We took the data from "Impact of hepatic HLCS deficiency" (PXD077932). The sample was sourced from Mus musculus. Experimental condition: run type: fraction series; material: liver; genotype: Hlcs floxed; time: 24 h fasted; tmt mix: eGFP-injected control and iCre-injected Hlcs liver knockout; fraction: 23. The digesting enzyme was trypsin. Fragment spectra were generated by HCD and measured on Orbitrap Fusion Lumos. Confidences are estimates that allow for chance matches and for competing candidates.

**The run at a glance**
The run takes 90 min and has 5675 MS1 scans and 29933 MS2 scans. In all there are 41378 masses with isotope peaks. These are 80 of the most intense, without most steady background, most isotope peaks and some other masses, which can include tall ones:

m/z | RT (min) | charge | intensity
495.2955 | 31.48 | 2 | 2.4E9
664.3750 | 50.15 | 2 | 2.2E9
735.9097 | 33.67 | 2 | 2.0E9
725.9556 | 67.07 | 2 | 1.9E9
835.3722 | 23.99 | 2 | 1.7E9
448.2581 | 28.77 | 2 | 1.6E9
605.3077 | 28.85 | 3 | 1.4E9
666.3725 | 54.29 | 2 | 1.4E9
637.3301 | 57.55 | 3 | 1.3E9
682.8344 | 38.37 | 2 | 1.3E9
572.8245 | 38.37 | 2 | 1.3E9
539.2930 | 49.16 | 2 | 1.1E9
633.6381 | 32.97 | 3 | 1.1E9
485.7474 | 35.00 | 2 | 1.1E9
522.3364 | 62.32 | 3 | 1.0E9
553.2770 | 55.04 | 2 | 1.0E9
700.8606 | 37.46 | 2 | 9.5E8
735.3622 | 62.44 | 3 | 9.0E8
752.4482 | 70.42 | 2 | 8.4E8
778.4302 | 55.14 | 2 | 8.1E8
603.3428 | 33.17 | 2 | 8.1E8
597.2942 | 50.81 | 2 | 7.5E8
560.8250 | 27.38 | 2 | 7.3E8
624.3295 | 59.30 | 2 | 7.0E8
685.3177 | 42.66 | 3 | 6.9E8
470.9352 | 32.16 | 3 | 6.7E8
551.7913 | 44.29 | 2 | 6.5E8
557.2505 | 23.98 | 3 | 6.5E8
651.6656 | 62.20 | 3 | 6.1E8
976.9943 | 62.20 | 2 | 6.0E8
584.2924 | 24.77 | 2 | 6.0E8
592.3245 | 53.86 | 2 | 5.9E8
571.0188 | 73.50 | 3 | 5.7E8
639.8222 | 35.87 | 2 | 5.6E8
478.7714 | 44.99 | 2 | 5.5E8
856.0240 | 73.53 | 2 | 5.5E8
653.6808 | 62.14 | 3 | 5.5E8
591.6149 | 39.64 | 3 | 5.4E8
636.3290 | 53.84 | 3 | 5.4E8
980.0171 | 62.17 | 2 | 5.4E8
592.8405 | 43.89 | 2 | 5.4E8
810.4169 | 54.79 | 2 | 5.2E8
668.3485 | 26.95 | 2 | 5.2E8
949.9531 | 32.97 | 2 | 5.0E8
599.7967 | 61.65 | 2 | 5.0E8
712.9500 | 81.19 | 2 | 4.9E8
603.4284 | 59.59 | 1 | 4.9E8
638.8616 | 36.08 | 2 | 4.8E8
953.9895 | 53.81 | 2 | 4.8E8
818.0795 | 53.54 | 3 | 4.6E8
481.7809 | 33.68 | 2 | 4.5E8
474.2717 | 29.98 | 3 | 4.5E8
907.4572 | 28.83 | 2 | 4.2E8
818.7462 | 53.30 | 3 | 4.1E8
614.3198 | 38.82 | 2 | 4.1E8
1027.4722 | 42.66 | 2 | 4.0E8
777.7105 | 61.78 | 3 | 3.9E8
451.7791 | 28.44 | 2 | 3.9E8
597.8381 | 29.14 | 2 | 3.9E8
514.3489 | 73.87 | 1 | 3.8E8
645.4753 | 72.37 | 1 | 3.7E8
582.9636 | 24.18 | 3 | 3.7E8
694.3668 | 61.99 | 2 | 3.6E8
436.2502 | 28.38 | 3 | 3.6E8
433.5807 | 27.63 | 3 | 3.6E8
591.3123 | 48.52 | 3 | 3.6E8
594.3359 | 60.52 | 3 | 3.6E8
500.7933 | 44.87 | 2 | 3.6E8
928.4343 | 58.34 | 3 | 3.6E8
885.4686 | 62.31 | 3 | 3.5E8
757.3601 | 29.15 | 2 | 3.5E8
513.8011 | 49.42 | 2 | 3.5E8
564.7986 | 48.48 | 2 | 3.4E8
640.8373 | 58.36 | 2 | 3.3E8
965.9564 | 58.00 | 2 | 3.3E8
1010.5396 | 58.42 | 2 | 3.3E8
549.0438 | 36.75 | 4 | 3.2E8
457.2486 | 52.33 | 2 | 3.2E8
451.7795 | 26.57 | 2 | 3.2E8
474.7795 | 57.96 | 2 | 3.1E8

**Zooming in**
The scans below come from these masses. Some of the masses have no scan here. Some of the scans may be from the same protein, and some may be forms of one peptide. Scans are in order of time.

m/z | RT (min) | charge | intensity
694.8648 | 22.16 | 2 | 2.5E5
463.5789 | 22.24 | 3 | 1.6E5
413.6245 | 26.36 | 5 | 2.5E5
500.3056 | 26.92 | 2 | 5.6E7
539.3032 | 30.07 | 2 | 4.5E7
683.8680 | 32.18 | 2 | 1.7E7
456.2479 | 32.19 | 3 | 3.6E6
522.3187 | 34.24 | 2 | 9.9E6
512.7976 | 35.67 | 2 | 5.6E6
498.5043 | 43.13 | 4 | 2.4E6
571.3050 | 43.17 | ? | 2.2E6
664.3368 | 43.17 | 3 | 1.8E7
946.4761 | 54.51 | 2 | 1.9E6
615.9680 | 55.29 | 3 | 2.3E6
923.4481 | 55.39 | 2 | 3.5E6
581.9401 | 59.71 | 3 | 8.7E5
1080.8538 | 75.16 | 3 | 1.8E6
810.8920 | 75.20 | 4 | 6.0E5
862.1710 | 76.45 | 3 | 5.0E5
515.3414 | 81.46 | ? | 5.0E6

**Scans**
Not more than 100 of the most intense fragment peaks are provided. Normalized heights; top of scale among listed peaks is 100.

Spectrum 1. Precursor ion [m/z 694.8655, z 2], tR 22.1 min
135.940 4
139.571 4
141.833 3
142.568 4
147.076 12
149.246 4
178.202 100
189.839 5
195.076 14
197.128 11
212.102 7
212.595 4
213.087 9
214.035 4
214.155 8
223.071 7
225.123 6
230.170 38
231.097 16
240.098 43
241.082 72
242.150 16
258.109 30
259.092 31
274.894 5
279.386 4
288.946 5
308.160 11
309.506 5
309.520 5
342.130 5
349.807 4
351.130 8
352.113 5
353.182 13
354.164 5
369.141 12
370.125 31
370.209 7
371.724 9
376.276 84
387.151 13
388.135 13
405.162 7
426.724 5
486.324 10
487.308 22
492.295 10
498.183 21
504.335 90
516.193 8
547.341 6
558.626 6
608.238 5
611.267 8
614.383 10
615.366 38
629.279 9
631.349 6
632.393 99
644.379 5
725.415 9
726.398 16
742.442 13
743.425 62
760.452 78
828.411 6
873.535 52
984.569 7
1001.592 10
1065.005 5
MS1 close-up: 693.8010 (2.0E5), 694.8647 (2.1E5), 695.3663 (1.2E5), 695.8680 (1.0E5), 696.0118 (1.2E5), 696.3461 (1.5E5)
Matched peaks:
376.276,y1
504.335,y2
632.393,y3
760.452,y4
873.535,y5
1001.592,y6
259.092,b2
388.135,b3
516.193,b4
629.279,b5
486.324,y2-H2O
487.308,y2-NH3
614.383,y3-H2O
615.366,y3-NH3
742.442,y4-H2O
743.425,y4-NH3
984.569,y6-NH3
241.082,b2-H2O
370.125,b3-H2O
498.183,b4-H2O
611.267,b5-H2O
231.097,a2
214.155,internal QL-CO
240.098,internal EQ-H2O
242.150,internal QL
258.109,internal EQ
369.141,internal EEQ-H2O
370.209,internal QLQ
387.151,internal EEQ
230.170,whole tag
Peptide candidates: {"EEEQLQQQK[TMT6plex]": 0.99}
Protein: Ubiquitin carboxyl-terminal hydrolase 8 (Usp8, Q80U87)

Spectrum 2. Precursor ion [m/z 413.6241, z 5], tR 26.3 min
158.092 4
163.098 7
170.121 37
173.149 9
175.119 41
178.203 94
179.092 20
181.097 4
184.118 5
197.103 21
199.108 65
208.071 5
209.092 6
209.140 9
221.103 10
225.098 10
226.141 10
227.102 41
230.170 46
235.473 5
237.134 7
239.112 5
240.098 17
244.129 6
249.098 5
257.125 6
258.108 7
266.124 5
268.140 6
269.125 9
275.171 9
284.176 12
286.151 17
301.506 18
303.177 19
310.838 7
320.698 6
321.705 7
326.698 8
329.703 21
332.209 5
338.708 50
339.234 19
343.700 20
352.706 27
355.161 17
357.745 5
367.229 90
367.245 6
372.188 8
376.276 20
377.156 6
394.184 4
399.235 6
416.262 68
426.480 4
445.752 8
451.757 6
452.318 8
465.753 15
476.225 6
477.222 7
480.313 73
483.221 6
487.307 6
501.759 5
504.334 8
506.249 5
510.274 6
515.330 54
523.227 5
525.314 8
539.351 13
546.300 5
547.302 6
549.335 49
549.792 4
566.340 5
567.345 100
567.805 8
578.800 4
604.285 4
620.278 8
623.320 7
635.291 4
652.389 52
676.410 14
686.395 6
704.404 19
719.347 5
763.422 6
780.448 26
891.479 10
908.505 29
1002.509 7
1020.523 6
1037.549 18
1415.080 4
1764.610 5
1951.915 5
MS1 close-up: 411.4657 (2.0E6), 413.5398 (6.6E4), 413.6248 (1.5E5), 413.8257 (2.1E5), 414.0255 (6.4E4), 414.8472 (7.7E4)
Matched peaks:
175.119,y1
303.177,y2
416.262,y3
515.330,y4
652.389,y5
326.698,y5++
780.448,y6
908.505,y7
1037.549,y8
567.805,y9++
367.229,b1
184.118,b1++
480.313,b2
567.345,b3
284.176,b3++
704.404,b4
352.706,b4++
235.473,b4+++
465.753,b6++
310.838,b6+++
578.800,b8++
158.092,y1-NH3
286.151,y2-NH3
399.235,y3-NH3
763.422,y6-NH3
891.479,y7-NH3
1020.523,y8-NH3
510.274,y8-H2O++
623.320,y10-H2O++
549.335,b3-H2O
275.171,b3-H2O++
686.395,b4-H2O
343.700,b4-H2O++
339.234,a1
452.318,a2
539.351,a3
676.410,a4
197.103,internal SH-CO
199.108,internal PE-CO
209.092,internal PE-H2O
209.140,internal HV-CO
225.098,internal SH
227.102,internal PE
237.134,internal HV
240.098,internal EQ-H2O
257.125,internal QQ
258.108,internal EQ
266.124,internal QH
355.161,internal PEQ
394.184,internal QQH
483.221,internal PEQQ
523.227,internal EQQH
620.278,internal PEQQH
719.347,internal PEQQHV
230.170,whole tag
Peptide candidates: {"[TMT6plex]-HLSHPEPEQQHVIQR": 0.99}
Protein: Isoform 4 of Apoptotic chromatin condensation inducer in the nucleus (Acin1, Q9JIX8-4) (or a close relative)

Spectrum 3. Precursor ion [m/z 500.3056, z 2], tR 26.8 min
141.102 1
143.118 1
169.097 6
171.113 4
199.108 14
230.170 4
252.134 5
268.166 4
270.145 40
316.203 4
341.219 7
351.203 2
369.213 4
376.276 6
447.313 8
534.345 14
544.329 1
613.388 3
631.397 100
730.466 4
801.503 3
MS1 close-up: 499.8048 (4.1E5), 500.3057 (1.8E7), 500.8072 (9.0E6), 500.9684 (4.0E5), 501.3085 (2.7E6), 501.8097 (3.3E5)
Matched peaks:
376.276,y1
447.313,y2
534.345,y3
631.397,y4
316.203,y4++
730.466,y5
801.503,y6
199.108,b2
270.145,b3
369.213,b4
613.388,y4-H2O
252.134,b3-H2O
351.203,b4-H2O
171.113,a2
341.219,a4
141.102,internal PA-CO
169.097,internal PA
268.166,internal PAV
230.170,whole tag
Peptide candidates: {"TPAVPSAK[TMT6plex]": 0.99}
Protein: Alpha-methylacyl-CoA racemase (Amacr, O09174)

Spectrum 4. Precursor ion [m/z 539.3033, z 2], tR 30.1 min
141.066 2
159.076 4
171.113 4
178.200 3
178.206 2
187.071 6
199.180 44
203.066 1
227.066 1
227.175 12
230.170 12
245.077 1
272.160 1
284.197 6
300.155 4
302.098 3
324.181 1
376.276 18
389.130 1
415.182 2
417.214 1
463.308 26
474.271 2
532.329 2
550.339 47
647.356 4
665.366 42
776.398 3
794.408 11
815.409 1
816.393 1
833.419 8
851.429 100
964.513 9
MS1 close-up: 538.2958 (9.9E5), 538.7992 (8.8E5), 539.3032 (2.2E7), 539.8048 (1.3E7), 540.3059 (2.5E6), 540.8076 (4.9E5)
Matched peaks:
376.276,y1
463.308,y2
550.339,y3
665.366,y4
794.408,y5
851.429,y6
964.513,y7
227.175,b2
284.197,b3
532.329,y3-H2O
647.356,y4-H2O
324.181,y4-H2O++
776.398,y5-H2O
833.419,y6-H2O
417.214,y6-H2O++
199.180,a2
159.076,internal GE-CO
171.113,internal LG
187.071,internal GE
203.066,internal DS
227.066,internal ED-H2O
245.077,internal ED
300.155,internal LGE
302.098,internal GED
389.130,internal GEDS
415.182,internal LGED
230.170,whole tag
Peptide candidates: {"ILGEDSSK[TMT6plex]": 0.99}
Protein: Serpin B6 (Serpinb6, Q60854)

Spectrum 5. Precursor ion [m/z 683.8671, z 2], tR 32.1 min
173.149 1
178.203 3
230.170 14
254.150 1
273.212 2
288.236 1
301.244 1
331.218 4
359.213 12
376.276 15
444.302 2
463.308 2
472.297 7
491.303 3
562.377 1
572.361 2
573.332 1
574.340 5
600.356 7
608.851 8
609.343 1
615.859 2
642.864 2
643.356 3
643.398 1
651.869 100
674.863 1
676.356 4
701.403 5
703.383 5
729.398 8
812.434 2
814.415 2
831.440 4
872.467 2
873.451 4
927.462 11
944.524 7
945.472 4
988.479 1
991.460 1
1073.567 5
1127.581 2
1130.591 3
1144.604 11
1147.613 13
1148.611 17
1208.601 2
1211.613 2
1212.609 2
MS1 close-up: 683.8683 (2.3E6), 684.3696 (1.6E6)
Matched peaks:
376.276,y1
491.303,y2
359.213,b1
472.297,b2
600.356,b3
729.398,b4
991.460,b6
574.340,y3-CH4SO
703.383,y4-CH4SO
831.440,y5-CH4SO
944.524,y6-CH4SO
812.434,b5-CH4SO
927.462,b6-CH4SO
331.218,a1
444.302,a2
572.361,a3
701.403,a4
651.869,precursor-CH4SO++
674.863,precursor-H2O++
230.170,whole tag
Peptide candidates: {"[TMT6plex]-ELQEM[Oxidation]DK[TMT6plex]": 0.99}
Protein: Rho GDP-dissociation inhibitor 2 (Arhgdib, Q61599)

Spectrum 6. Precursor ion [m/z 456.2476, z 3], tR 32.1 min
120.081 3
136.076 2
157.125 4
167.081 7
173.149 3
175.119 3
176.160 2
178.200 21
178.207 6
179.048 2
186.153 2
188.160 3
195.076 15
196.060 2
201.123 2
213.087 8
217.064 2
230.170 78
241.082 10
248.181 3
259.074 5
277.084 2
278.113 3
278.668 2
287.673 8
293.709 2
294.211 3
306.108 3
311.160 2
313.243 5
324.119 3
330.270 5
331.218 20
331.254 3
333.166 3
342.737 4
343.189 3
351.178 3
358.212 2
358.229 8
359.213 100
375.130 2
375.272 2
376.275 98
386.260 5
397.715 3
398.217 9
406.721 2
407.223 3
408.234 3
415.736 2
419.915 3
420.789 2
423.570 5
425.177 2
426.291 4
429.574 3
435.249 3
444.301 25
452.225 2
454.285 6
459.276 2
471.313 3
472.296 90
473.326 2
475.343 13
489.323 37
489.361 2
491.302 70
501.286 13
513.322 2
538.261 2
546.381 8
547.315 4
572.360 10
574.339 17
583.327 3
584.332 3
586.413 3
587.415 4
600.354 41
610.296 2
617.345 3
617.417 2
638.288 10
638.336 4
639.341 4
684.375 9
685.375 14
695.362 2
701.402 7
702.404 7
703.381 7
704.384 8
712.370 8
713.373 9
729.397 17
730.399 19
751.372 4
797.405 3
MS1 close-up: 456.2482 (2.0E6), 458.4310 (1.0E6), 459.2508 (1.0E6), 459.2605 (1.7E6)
Same neutral mass as scan 5, at another charge and at about the same time. Shared peaks include that scan's b1, b2, b3, b4, y1 and y2.
Matched peaks:
376.275,y1
491.302,y2
638.336,y3
359.213,b1
472.296,b2
600.354,b3
729.397,b4
574.339,y3-CH4SO
311.160,y3-NH3++
703.381,y4-CH4SO
454.285,b2-H2O
583.327,b3-NH3
712.370,b4-NH3
331.218,a1
444.301,a2
572.360,a3
701.402,a4
259.074,internal EM[Oxidation]-H2O
277.084,internal EM[Oxidation]
230.170,whole tag
Peptide candidates: {"[TMT6plex]-ELQEM[Oxidation]DK[TMT6plex]": 0.98}
Protein: Rho GDP-dissociation inhibitor 2 (Arhgdib, Q61599)

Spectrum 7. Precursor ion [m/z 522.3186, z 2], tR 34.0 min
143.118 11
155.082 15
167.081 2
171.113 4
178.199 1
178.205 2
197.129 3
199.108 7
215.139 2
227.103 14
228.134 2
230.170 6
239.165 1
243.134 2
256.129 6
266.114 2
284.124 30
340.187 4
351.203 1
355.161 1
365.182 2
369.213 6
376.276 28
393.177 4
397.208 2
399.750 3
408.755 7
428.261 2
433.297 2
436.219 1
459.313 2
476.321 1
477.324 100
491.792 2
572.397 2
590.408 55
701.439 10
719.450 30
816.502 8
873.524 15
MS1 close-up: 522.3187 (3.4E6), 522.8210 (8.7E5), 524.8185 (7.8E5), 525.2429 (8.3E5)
Matched peaks:
376.276,y1
230.170,whole tag
Peptide candidates: {"[Acetyl]-IAQLAEK[TMT6plex]": 0.60}
Protein: MutS protein homolog 4 (Msh4, Q99MT2), if the peptide is right

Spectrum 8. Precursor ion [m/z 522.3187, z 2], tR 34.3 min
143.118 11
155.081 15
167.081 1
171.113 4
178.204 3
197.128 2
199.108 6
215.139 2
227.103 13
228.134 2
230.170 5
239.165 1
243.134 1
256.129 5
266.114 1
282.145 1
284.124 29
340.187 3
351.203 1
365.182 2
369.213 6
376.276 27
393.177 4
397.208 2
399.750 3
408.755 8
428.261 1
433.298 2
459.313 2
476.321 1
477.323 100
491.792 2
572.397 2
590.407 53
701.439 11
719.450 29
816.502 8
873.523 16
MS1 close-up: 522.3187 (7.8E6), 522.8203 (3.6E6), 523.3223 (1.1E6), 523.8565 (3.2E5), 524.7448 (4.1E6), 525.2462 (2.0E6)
Matched peaks:
376.276,y1
230.170,whole tag
Peptide candidates: {"[Acetyl]-IAQLAEK[TMT6plex]": 0.60}
Protein: MutS protein homolog 4 (Msh4, Q99MT2), if the peptide is right

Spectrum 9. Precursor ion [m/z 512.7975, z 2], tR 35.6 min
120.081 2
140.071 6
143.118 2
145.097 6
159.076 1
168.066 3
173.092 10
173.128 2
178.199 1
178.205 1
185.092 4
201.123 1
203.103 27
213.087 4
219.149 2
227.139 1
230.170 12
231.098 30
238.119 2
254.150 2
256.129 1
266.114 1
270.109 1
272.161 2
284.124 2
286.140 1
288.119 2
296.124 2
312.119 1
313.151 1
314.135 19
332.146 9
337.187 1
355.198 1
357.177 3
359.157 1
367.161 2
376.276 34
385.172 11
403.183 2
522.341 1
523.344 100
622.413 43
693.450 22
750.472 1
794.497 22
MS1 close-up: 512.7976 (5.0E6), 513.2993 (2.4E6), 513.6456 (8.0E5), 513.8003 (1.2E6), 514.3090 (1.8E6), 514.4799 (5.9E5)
Matched peaks:
376.276,y1
523.344,y2
622.413,y3
693.450,y4
794.497,y5
231.098,b2
332.146,b3
403.183,b4
213.087,b2-H2O
314.135,b3-H2O
385.172,b4-H2O
203.103,a2
145.097,internal TA-CO
173.092,internal TA
254.150,internal TAV-H2O
272.161,internal TAV
120.081,immonium F
230.170,whole tag
Peptide candidates: {"TETAVFK[TMT6plex]": 0.98}
Protein: Serine/threonine-protein phosphatase 6 regulatory subunit 3 (Ppp6r3, Q922D4)

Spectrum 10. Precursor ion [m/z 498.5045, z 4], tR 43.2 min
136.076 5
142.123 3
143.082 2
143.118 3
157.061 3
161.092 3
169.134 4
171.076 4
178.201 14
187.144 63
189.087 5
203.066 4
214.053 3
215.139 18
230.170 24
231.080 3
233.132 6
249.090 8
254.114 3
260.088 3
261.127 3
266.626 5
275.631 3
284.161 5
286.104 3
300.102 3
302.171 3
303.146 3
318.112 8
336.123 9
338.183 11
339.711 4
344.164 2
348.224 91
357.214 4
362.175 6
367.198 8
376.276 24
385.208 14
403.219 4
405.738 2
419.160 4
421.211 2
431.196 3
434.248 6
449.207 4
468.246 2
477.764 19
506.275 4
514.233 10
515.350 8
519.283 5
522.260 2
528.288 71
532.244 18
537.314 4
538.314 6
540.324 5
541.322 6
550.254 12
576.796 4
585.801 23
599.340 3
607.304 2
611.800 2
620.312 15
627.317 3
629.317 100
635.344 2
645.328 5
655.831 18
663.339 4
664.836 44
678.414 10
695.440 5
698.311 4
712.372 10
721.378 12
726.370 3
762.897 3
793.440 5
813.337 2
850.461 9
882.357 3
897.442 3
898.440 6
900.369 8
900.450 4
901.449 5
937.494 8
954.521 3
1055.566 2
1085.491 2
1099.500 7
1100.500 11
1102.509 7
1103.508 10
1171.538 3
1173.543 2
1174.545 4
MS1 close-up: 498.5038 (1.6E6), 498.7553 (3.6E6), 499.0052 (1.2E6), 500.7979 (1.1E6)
Matched peaks:
376.276,y1
695.440,y3
348.224,y3++
405.738,y4++
434.248,y5++
954.521,y6
477.764,y6++
1055.566,y7
528.288,y7++
585.801,y8++
629.317,y9++
664.836,y10++
721.378,y11++
215.139,b2
302.171,b3
403.219,b4
550.254,b5
663.339,b6
515.350,y2-NH3
678.414,y3-NH3
339.711,y3-NH3++
793.440,y4-NH3
850.461,y5-NH3
937.494,y6-NH3
519.283,y7-H2O++
576.796,y8-H2O++
620.312,y9-H2O++
655.831,y10-H2O++
712.372,y11-H2O++
284.161,b3-H2O
385.208,b4-H2O
532.244,b5-H2O
599.340,b6-CH4SO
645.328,b6-H2O
187.144,a2
522.260,a5
635.344,a6
161.092,internal ST-CO
171.076,internal ST-H2O
189.087,internal ST
203.066,internal SD
231.080,internal TM[Oxidation]-H2O
233.132,internal M[Oxidation]I-CO
249.090,internal TM[Oxidation]
260.088,internal SGD
261.127,internal M[Oxidation]I
318.112,internal STM[Oxidation]-H2O
336.123,internal STM[Oxidation]
344.164,internal TM[Oxidation]I-H2O
362.175,internal TM[Oxidation]I
449.207,internal LSTM[Oxidation]
136.076,immonium Y
230.170,whole tag
Peptide candidates: {"TLSTM[Oxidation]IASDTSGDYRK[TMT6plex]": 0.99}
Protein: Annexin A7 (Anxa7, Q07076)

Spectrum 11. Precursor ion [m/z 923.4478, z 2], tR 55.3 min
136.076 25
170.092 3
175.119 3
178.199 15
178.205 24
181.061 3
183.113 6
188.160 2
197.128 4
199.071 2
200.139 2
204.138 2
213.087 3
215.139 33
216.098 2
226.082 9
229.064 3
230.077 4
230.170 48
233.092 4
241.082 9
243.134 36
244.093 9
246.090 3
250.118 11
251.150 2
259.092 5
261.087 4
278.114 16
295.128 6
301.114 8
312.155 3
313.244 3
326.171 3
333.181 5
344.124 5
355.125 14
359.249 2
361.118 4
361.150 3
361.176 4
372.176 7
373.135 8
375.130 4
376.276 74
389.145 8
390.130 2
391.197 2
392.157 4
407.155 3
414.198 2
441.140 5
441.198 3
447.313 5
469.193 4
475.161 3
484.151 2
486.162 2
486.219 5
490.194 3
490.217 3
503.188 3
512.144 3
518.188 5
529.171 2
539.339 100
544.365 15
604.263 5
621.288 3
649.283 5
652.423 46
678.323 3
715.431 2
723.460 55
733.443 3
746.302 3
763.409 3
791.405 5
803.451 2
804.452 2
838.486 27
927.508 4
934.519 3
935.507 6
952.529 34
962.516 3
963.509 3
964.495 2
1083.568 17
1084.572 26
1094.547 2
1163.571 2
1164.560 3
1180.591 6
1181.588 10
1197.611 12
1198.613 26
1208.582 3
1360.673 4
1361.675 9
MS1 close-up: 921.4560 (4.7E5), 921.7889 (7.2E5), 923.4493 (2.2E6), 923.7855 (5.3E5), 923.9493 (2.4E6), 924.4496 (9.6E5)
Matched peaks:
376.276,y1
539.339,y2
652.423,y3
723.460,y4
838.486,y5
952.529,y6
1083.568,y7
1197.611,y8
1360.673,y9
243.134,b2
372.176,b3
486.219,b4
649.283,b5
359.249,y1-NH3
934.519,y6-H2O
935.507,y6-NH3
1180.591,y8-NH3
469.193,b4-NH3
746.302,b6-NH3
215.139,a2
621.288,a5
216.098,internal EN-CO
226.082,internal EN-H2O
230.077,internal ND
241.082,internal EE-H2O
244.093,internal EN
246.090,internal NM
250.118,internal NY-CO
259.092,internal EE
278.114,internal NY
301.114,internal NDA
355.125,internal EEN-H2O
361.118,internal MND
373.135,internal EEN
389.145,internal ENY-H2O
392.157,internal NYN
407.155,internal ENY
414.198,internal NDAL
475.161,internal NMND
136.076,immonium Y
230.170,whole tag
Peptide candidates: {"LEENYNMNDALYK[TMT6plex]": 0.99}
Protein: Serpin B6 (Serpinb6, Q60854)

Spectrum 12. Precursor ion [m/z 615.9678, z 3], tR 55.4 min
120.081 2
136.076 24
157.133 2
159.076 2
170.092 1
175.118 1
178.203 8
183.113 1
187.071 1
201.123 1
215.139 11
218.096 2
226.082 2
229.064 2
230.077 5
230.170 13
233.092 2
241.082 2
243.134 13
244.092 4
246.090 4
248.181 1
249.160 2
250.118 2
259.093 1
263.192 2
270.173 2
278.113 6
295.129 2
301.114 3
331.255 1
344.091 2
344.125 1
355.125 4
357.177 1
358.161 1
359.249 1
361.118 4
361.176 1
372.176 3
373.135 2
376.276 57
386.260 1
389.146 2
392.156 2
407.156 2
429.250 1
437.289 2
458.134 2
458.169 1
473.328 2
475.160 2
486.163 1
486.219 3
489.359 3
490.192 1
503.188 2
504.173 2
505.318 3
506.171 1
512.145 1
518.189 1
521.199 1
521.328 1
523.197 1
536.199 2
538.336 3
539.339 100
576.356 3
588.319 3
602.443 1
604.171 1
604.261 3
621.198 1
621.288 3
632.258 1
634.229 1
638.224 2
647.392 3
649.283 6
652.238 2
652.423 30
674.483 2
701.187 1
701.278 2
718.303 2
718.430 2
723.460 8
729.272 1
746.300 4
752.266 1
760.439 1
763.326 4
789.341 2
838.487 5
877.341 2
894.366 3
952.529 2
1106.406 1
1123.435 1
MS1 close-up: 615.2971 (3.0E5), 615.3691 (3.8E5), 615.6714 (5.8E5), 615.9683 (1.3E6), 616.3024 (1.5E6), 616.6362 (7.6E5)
The same neutral mass as scan 11, in a different charge state and at about the same time. Shared peaks include that scan's b4, b5, y1, y2, y3, y4, y5 and y6.
Matched peaks:
376.276,y1
539.339,y2
270.173,y2++
652.423,y3
723.460,y4
838.487,y5
952.529,y6
243.134,b2
372.176,b3
486.219,b4
649.283,b5
763.326,b6
894.366,b7
1123.435,b9
359.249,y1-NH3
521.328,y2-H2O
632.258,b5-NH3
746.300,b6-NH3
877.341,b7-NH3
1106.406,b9-NH3
215.139,a2
621.288,a5
159.076,internal DA-CO
187.071,internal DA
218.096,internal NM-CO
226.082,internal EN-H2O
230.077,internal ND
241.082,internal EE-H2O
244.092,internal EN
246.090,internal NM
250.118,internal NY-CO
259.093,internal EE
278.113,internal NY
301.114,internal NDA
355.125,internal EEN-H2O
361.118,internal MND
373.135,internal EEN
389.146,internal ENY-H2O
392.156,internal NYN
407.156,internal ENY
475.160,internal NMND
521.199,internal ENYN
523.197,internal NYNM
536.199,internal EENY
136.076,immonium Y
230.170,whole tag
Peptide candidates: {"LEENYNMNDALYK[TMT6plex]": 0.99}
Protein: Serpin B6 (Serpinb6, Q60854)

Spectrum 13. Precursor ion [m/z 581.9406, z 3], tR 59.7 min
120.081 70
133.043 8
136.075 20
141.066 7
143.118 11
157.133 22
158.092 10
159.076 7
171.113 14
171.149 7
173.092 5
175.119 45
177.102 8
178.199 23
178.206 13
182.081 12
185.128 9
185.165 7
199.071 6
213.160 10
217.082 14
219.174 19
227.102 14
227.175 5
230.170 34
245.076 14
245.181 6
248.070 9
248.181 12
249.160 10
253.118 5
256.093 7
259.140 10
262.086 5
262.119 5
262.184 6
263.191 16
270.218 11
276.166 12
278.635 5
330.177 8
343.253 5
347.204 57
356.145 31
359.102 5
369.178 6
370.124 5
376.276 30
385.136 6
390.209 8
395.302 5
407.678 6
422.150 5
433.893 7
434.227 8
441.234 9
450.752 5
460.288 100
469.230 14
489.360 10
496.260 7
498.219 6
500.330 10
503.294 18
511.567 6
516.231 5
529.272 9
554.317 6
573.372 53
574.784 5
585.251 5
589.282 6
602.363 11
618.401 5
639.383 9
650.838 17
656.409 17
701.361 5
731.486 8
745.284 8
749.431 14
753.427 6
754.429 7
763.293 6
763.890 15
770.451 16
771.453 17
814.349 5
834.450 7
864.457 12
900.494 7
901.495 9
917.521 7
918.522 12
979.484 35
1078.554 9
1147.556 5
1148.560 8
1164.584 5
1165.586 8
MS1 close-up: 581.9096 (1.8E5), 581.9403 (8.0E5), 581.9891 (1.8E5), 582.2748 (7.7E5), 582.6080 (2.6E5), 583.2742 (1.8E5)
Matched peaks:
175.119,y1
276.166,y2
347.204,y3
460.288,y4
573.372,y5
834.450,y7
171.113,b2
516.231,b5
763.293,b7
158.092,y1-NH3
259.140,y2-NH3
330.177,y3-NH3
656.409,y6-CH4SO
770.451,y7-CH4SO
917.521,y8-CH4SO
1164.584,y10-CH4SO
369.178,b4-H2O
498.219,b5-H2O
585.251,b6-H2O
745.284,b7-H2O
143.118,a2
422.150,internal C[Carbamidomethyl]FN
120.081,immonium F
133.043,immonium C(cam)
Peptide candidates: {"LGTDESC[Carbamidomethyl]FNM[Oxidation]ILATR": 0.99}
Protein: Annexin A7 (Anxa7, Q07076)

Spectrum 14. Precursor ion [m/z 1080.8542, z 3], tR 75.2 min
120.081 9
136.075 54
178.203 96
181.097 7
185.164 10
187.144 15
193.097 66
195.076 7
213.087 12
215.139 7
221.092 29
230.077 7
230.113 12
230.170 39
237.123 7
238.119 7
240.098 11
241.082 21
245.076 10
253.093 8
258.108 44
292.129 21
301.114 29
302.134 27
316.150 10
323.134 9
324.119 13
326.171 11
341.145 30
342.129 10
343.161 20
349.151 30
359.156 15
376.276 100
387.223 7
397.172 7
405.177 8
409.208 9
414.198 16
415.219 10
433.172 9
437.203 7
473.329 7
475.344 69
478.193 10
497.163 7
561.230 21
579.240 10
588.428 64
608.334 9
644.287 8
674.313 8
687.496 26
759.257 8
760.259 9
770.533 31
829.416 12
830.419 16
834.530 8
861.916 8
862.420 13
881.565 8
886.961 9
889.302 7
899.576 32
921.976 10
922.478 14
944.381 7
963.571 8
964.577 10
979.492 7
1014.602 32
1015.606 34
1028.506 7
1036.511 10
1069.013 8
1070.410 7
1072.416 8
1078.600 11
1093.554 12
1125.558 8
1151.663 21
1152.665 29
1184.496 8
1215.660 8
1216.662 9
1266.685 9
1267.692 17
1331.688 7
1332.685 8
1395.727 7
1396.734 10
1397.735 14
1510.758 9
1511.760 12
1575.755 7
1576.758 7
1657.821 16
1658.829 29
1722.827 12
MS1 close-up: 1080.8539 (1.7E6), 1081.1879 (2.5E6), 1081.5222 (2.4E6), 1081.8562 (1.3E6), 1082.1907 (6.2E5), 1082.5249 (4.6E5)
Matched peaks:
376.276,y1
475.344,y2
588.428,y3
687.496,y4
834.530,y5
963.571,y6
1078.600,y7
1215.660,y8
608.334,y8++
221.092,b2
349.151,b3
478.193,b4
579.240,b5
770.533,y5-CH4SO
899.576,y6-CH4SO
1014.602,y7-CH4SO
1151.663,y8-CH4SO
1266.685,y9-CH4SO
1395.727,y10-CH4SO
1510.758,y11-CH4SO
1657.821,y12-CH4SO
561.230,b5-H2O
674.313,b6-H2O
193.097,a2
301.114,internal NDA
302.134,internal SDV
316.150,internal ISD
341.145,internal QET-H2O
343.161,internal LND
359.156,internal QET
414.198,internal LNDA
415.219,internal ISDV
497.163,internal DEDH
120.081,immonium F
136.075,immonium Y
230.170,whole tag
964.577,y6 M+1
1015.606,y7-CH4SO M+1
1152.665,y8-CH4SO M+1
1216.662,y8 M+1
1396.734,y10-CH4SO M+1
1397.735,y10-CH4SO M+2
1511.760,y11-CH4SO M+1
1658.829,y12-CH4SO M+1
Peptide candidates: {"GYQETISDVLNDAIFDEDHDEM[Oxidation]VIVK[TMT6plex]": 0.90}
Protein: GTP cyclohydrolase 1 (Gch1, Q05915)

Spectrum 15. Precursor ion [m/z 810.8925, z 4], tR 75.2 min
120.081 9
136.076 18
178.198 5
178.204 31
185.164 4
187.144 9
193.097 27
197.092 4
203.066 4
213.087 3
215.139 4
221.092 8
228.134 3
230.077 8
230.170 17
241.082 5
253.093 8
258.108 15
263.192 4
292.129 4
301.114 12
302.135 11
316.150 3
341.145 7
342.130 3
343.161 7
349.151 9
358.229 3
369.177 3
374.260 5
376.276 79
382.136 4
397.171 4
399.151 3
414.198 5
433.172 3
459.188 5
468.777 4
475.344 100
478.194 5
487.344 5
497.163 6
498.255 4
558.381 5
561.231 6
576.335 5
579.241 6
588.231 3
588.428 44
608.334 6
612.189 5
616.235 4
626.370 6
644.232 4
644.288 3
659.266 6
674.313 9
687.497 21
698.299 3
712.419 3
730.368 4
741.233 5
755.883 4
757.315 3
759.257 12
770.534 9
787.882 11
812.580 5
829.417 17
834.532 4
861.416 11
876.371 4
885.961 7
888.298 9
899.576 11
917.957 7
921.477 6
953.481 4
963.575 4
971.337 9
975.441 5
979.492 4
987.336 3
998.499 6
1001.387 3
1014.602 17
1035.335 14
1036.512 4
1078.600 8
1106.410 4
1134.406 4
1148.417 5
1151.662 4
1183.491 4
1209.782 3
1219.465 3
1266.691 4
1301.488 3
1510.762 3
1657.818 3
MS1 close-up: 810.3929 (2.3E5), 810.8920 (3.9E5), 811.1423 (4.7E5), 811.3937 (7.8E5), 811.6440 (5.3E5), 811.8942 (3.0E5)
Same neutral mass as scan 14, at another charge and at about the same time. The peaks in common include that scan's y1, y2, y3, y4, y5, y6, y7 and y8++.
Matched peaks:
376.276,y1
475.344,y2
588.428,y3
687.497,y4
834.532,y5
963.575,y6
1078.600,y7
608.334,y8++
730.368,y10++
787.882,y11++
861.416,y12++
917.957,y13++
953.481,y14++
221.092,b2
349.151,b3
478.194,b4
579.241,b5
770.534,y5-CH4SO
899.576,y6-CH4SO
1014.602,y7-CH4SO
1151.662,y8-CH4SO
576.335,y8-CH4SO++
1266.691,y9-CH4SO
1510.762,y11-CH4SO
755.883,y11-CH4SO++
1657.818,y12-CH4SO
829.417,y12-CH4SO++
885.961,y13-CH4SO++
921.477,y14-CH4SO++
561.231,b5-H2O
674.313,b6-H2O
876.371,b8-H2O
975.441,b9-H2O
193.097,a2
187.144,internal TI-CO
203.066,internal SD
215.139,internal TI
228.134,internal LN
230.077,internal ND
253.093,internal DH
258.108,internal QE
292.129,internal YQ
301.114,internal NDA
302.135,internal SDV
316.150,internal ISD
343.161,internal LND
382.136,internal EDH
414.198,internal LNDA
497.163,internal DEDH
120.081,immonium F
136.076,immonium Y
230.170,whole tag
Peptide candidates: {"GYQETISDVLNDAIFDEDHDEM[Oxidation]VIVK[TMT6plex]": 0.99}
Protein: GTP cyclohydrolase 1 (Gch1, Q05915)

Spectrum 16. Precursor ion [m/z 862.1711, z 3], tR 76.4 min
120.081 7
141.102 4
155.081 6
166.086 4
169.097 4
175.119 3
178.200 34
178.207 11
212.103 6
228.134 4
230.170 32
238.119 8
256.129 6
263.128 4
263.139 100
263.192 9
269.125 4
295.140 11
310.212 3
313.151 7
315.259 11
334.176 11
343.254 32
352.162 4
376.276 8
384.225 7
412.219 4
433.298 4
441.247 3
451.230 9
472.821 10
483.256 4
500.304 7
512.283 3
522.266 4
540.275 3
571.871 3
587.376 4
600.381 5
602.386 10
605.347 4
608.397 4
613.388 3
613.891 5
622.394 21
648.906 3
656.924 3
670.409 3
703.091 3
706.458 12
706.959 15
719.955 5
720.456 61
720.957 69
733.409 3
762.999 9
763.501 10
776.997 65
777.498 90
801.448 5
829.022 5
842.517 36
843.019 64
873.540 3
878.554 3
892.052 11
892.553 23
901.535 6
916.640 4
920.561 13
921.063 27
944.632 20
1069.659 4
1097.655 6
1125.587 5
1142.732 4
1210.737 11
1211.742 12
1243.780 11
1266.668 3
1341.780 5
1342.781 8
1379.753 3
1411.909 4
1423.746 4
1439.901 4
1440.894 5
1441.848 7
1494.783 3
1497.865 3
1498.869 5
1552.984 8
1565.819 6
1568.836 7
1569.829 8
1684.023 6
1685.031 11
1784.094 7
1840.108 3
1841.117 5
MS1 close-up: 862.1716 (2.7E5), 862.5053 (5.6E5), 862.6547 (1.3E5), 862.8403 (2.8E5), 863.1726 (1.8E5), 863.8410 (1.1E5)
Matched peaks:
166.086,y1
263.139,y2
334.176,y3
343.254,b1
587.376,b3
944.632,b4
472.821,b4++
1142.732,b6
571.871,b6++
1243.780,b7
622.394,b7++
1439.901,b9
720.456,b9++
1552.984,b10
776.997,b10++
1684.023,b11
842.517,b11++
892.052,b12++
1840.108,b13
920.561,b13++
613.388,b7-H2O++
315.259,a1
916.640,a4
1411.909,a9
212.103,internal GPG
228.134,internal GVA
238.119,internal PGT-H2O
256.129,internal PGT
310.212,internal PVI
313.151,internal GPGT
412.219,internal PGTGV
483.256,internal PGTGVA
602.386,internal PFK[TMT6plex]
901.535,internal PFK[TMT6plex]PTT
120.081,immonium F
230.170,whole tag
613.891,b7-H2O++ M+1
720.957,b9++ M+1
777.498,b10++ M+1
843.019,b11++ M+1
921.063,b13++ M+1
1440.894,b9 M+1
1685.031,b11 M+1
1841.117,b13 M+1
Peptide candidates: {"[TMT6plex]-LPFK[TMT6plex]PTTPVIMVGPGTGVAPF": 0.99}
Protein: NADPH--cytochrome P450 reductase (Por, P37040)

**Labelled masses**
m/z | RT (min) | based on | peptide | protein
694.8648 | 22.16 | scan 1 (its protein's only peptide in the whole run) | EEEQLQQQK[TMT6plex] | Usp8 (rests on one peptide)
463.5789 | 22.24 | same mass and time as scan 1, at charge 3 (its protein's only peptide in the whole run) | EEEQLQQQK[TMT6plex] | Usp8 (rests on one peptide)
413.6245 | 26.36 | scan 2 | [TMT6plex]-HLSHPEPEQQHVIQR | Acin1 (or a close relative)
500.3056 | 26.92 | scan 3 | TPAVPSAK[TMT6plex] | Amacr
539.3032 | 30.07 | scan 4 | ILGEDSSK[TMT6plex] | Serpinb6
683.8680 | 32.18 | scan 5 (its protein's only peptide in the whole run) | [TMT6plex]-ELQEM[Oxidation]DK[TMT6plex] | Arhgdib (rests on one peptide)
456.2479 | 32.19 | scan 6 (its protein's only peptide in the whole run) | [TMT6plex]-ELQEM[Oxidation]DK[TMT6plex] | Arhgdib (rests on one peptide)
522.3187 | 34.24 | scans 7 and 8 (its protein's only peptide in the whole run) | [Acetyl]-IAQLAEK[TMT6plex] (uncertain) | Msh4, if the peptide is right (rests on one peptide)
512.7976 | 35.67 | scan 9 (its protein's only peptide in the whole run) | TETAVFK[TMT6plex] | Ppp6r3 (rests on one peptide)
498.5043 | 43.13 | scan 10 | TLSTM[Oxidation]IASDTSGDYRK[TMT6plex] | Anxa7
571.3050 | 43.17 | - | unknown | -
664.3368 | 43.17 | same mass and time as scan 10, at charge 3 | TLSTM[Oxidation]IASDTSGDYRK[TMT6plex] | Anxa7
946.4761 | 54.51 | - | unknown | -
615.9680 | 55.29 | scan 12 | LEENYNMNDALYK[TMT6plex] | Serpinb6
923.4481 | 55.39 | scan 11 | LEENYNMNDALYK[TMT6plex] | Serpinb6
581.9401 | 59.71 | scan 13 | LGTDESC[Carbamidomethyl]FNM[Oxidation]ILATR | Anxa7
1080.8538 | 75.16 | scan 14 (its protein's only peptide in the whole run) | GYQETISDVLNDAIFDEDHDEM[Oxidation]VIVK[TMT6plex] | Gch1 (rests on one peptide)
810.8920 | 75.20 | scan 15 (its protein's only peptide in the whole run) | GYQETISDVLNDAIFDEDHDEM[Oxidation]VIVK[TMT6plex] | Gch1 (rests on one peptide)
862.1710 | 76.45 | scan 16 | [TMT6plex]-LPFK[TMT6plex]PTTPVIMVGPGTGVAPF | Por
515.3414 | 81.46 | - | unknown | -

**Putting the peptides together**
- Scans 4, 11 and 12: 2 peptides of Serpin B6 (Serpinb6, Q60854). These scans cover residues 18-25 and 278-290 of its 378 residues.
- Scans 10 and 13: 2 peptides of Annexin A7 (Anxa7, Q07076). These scans cover residues 332-346 and 440-455 of its 463 residues.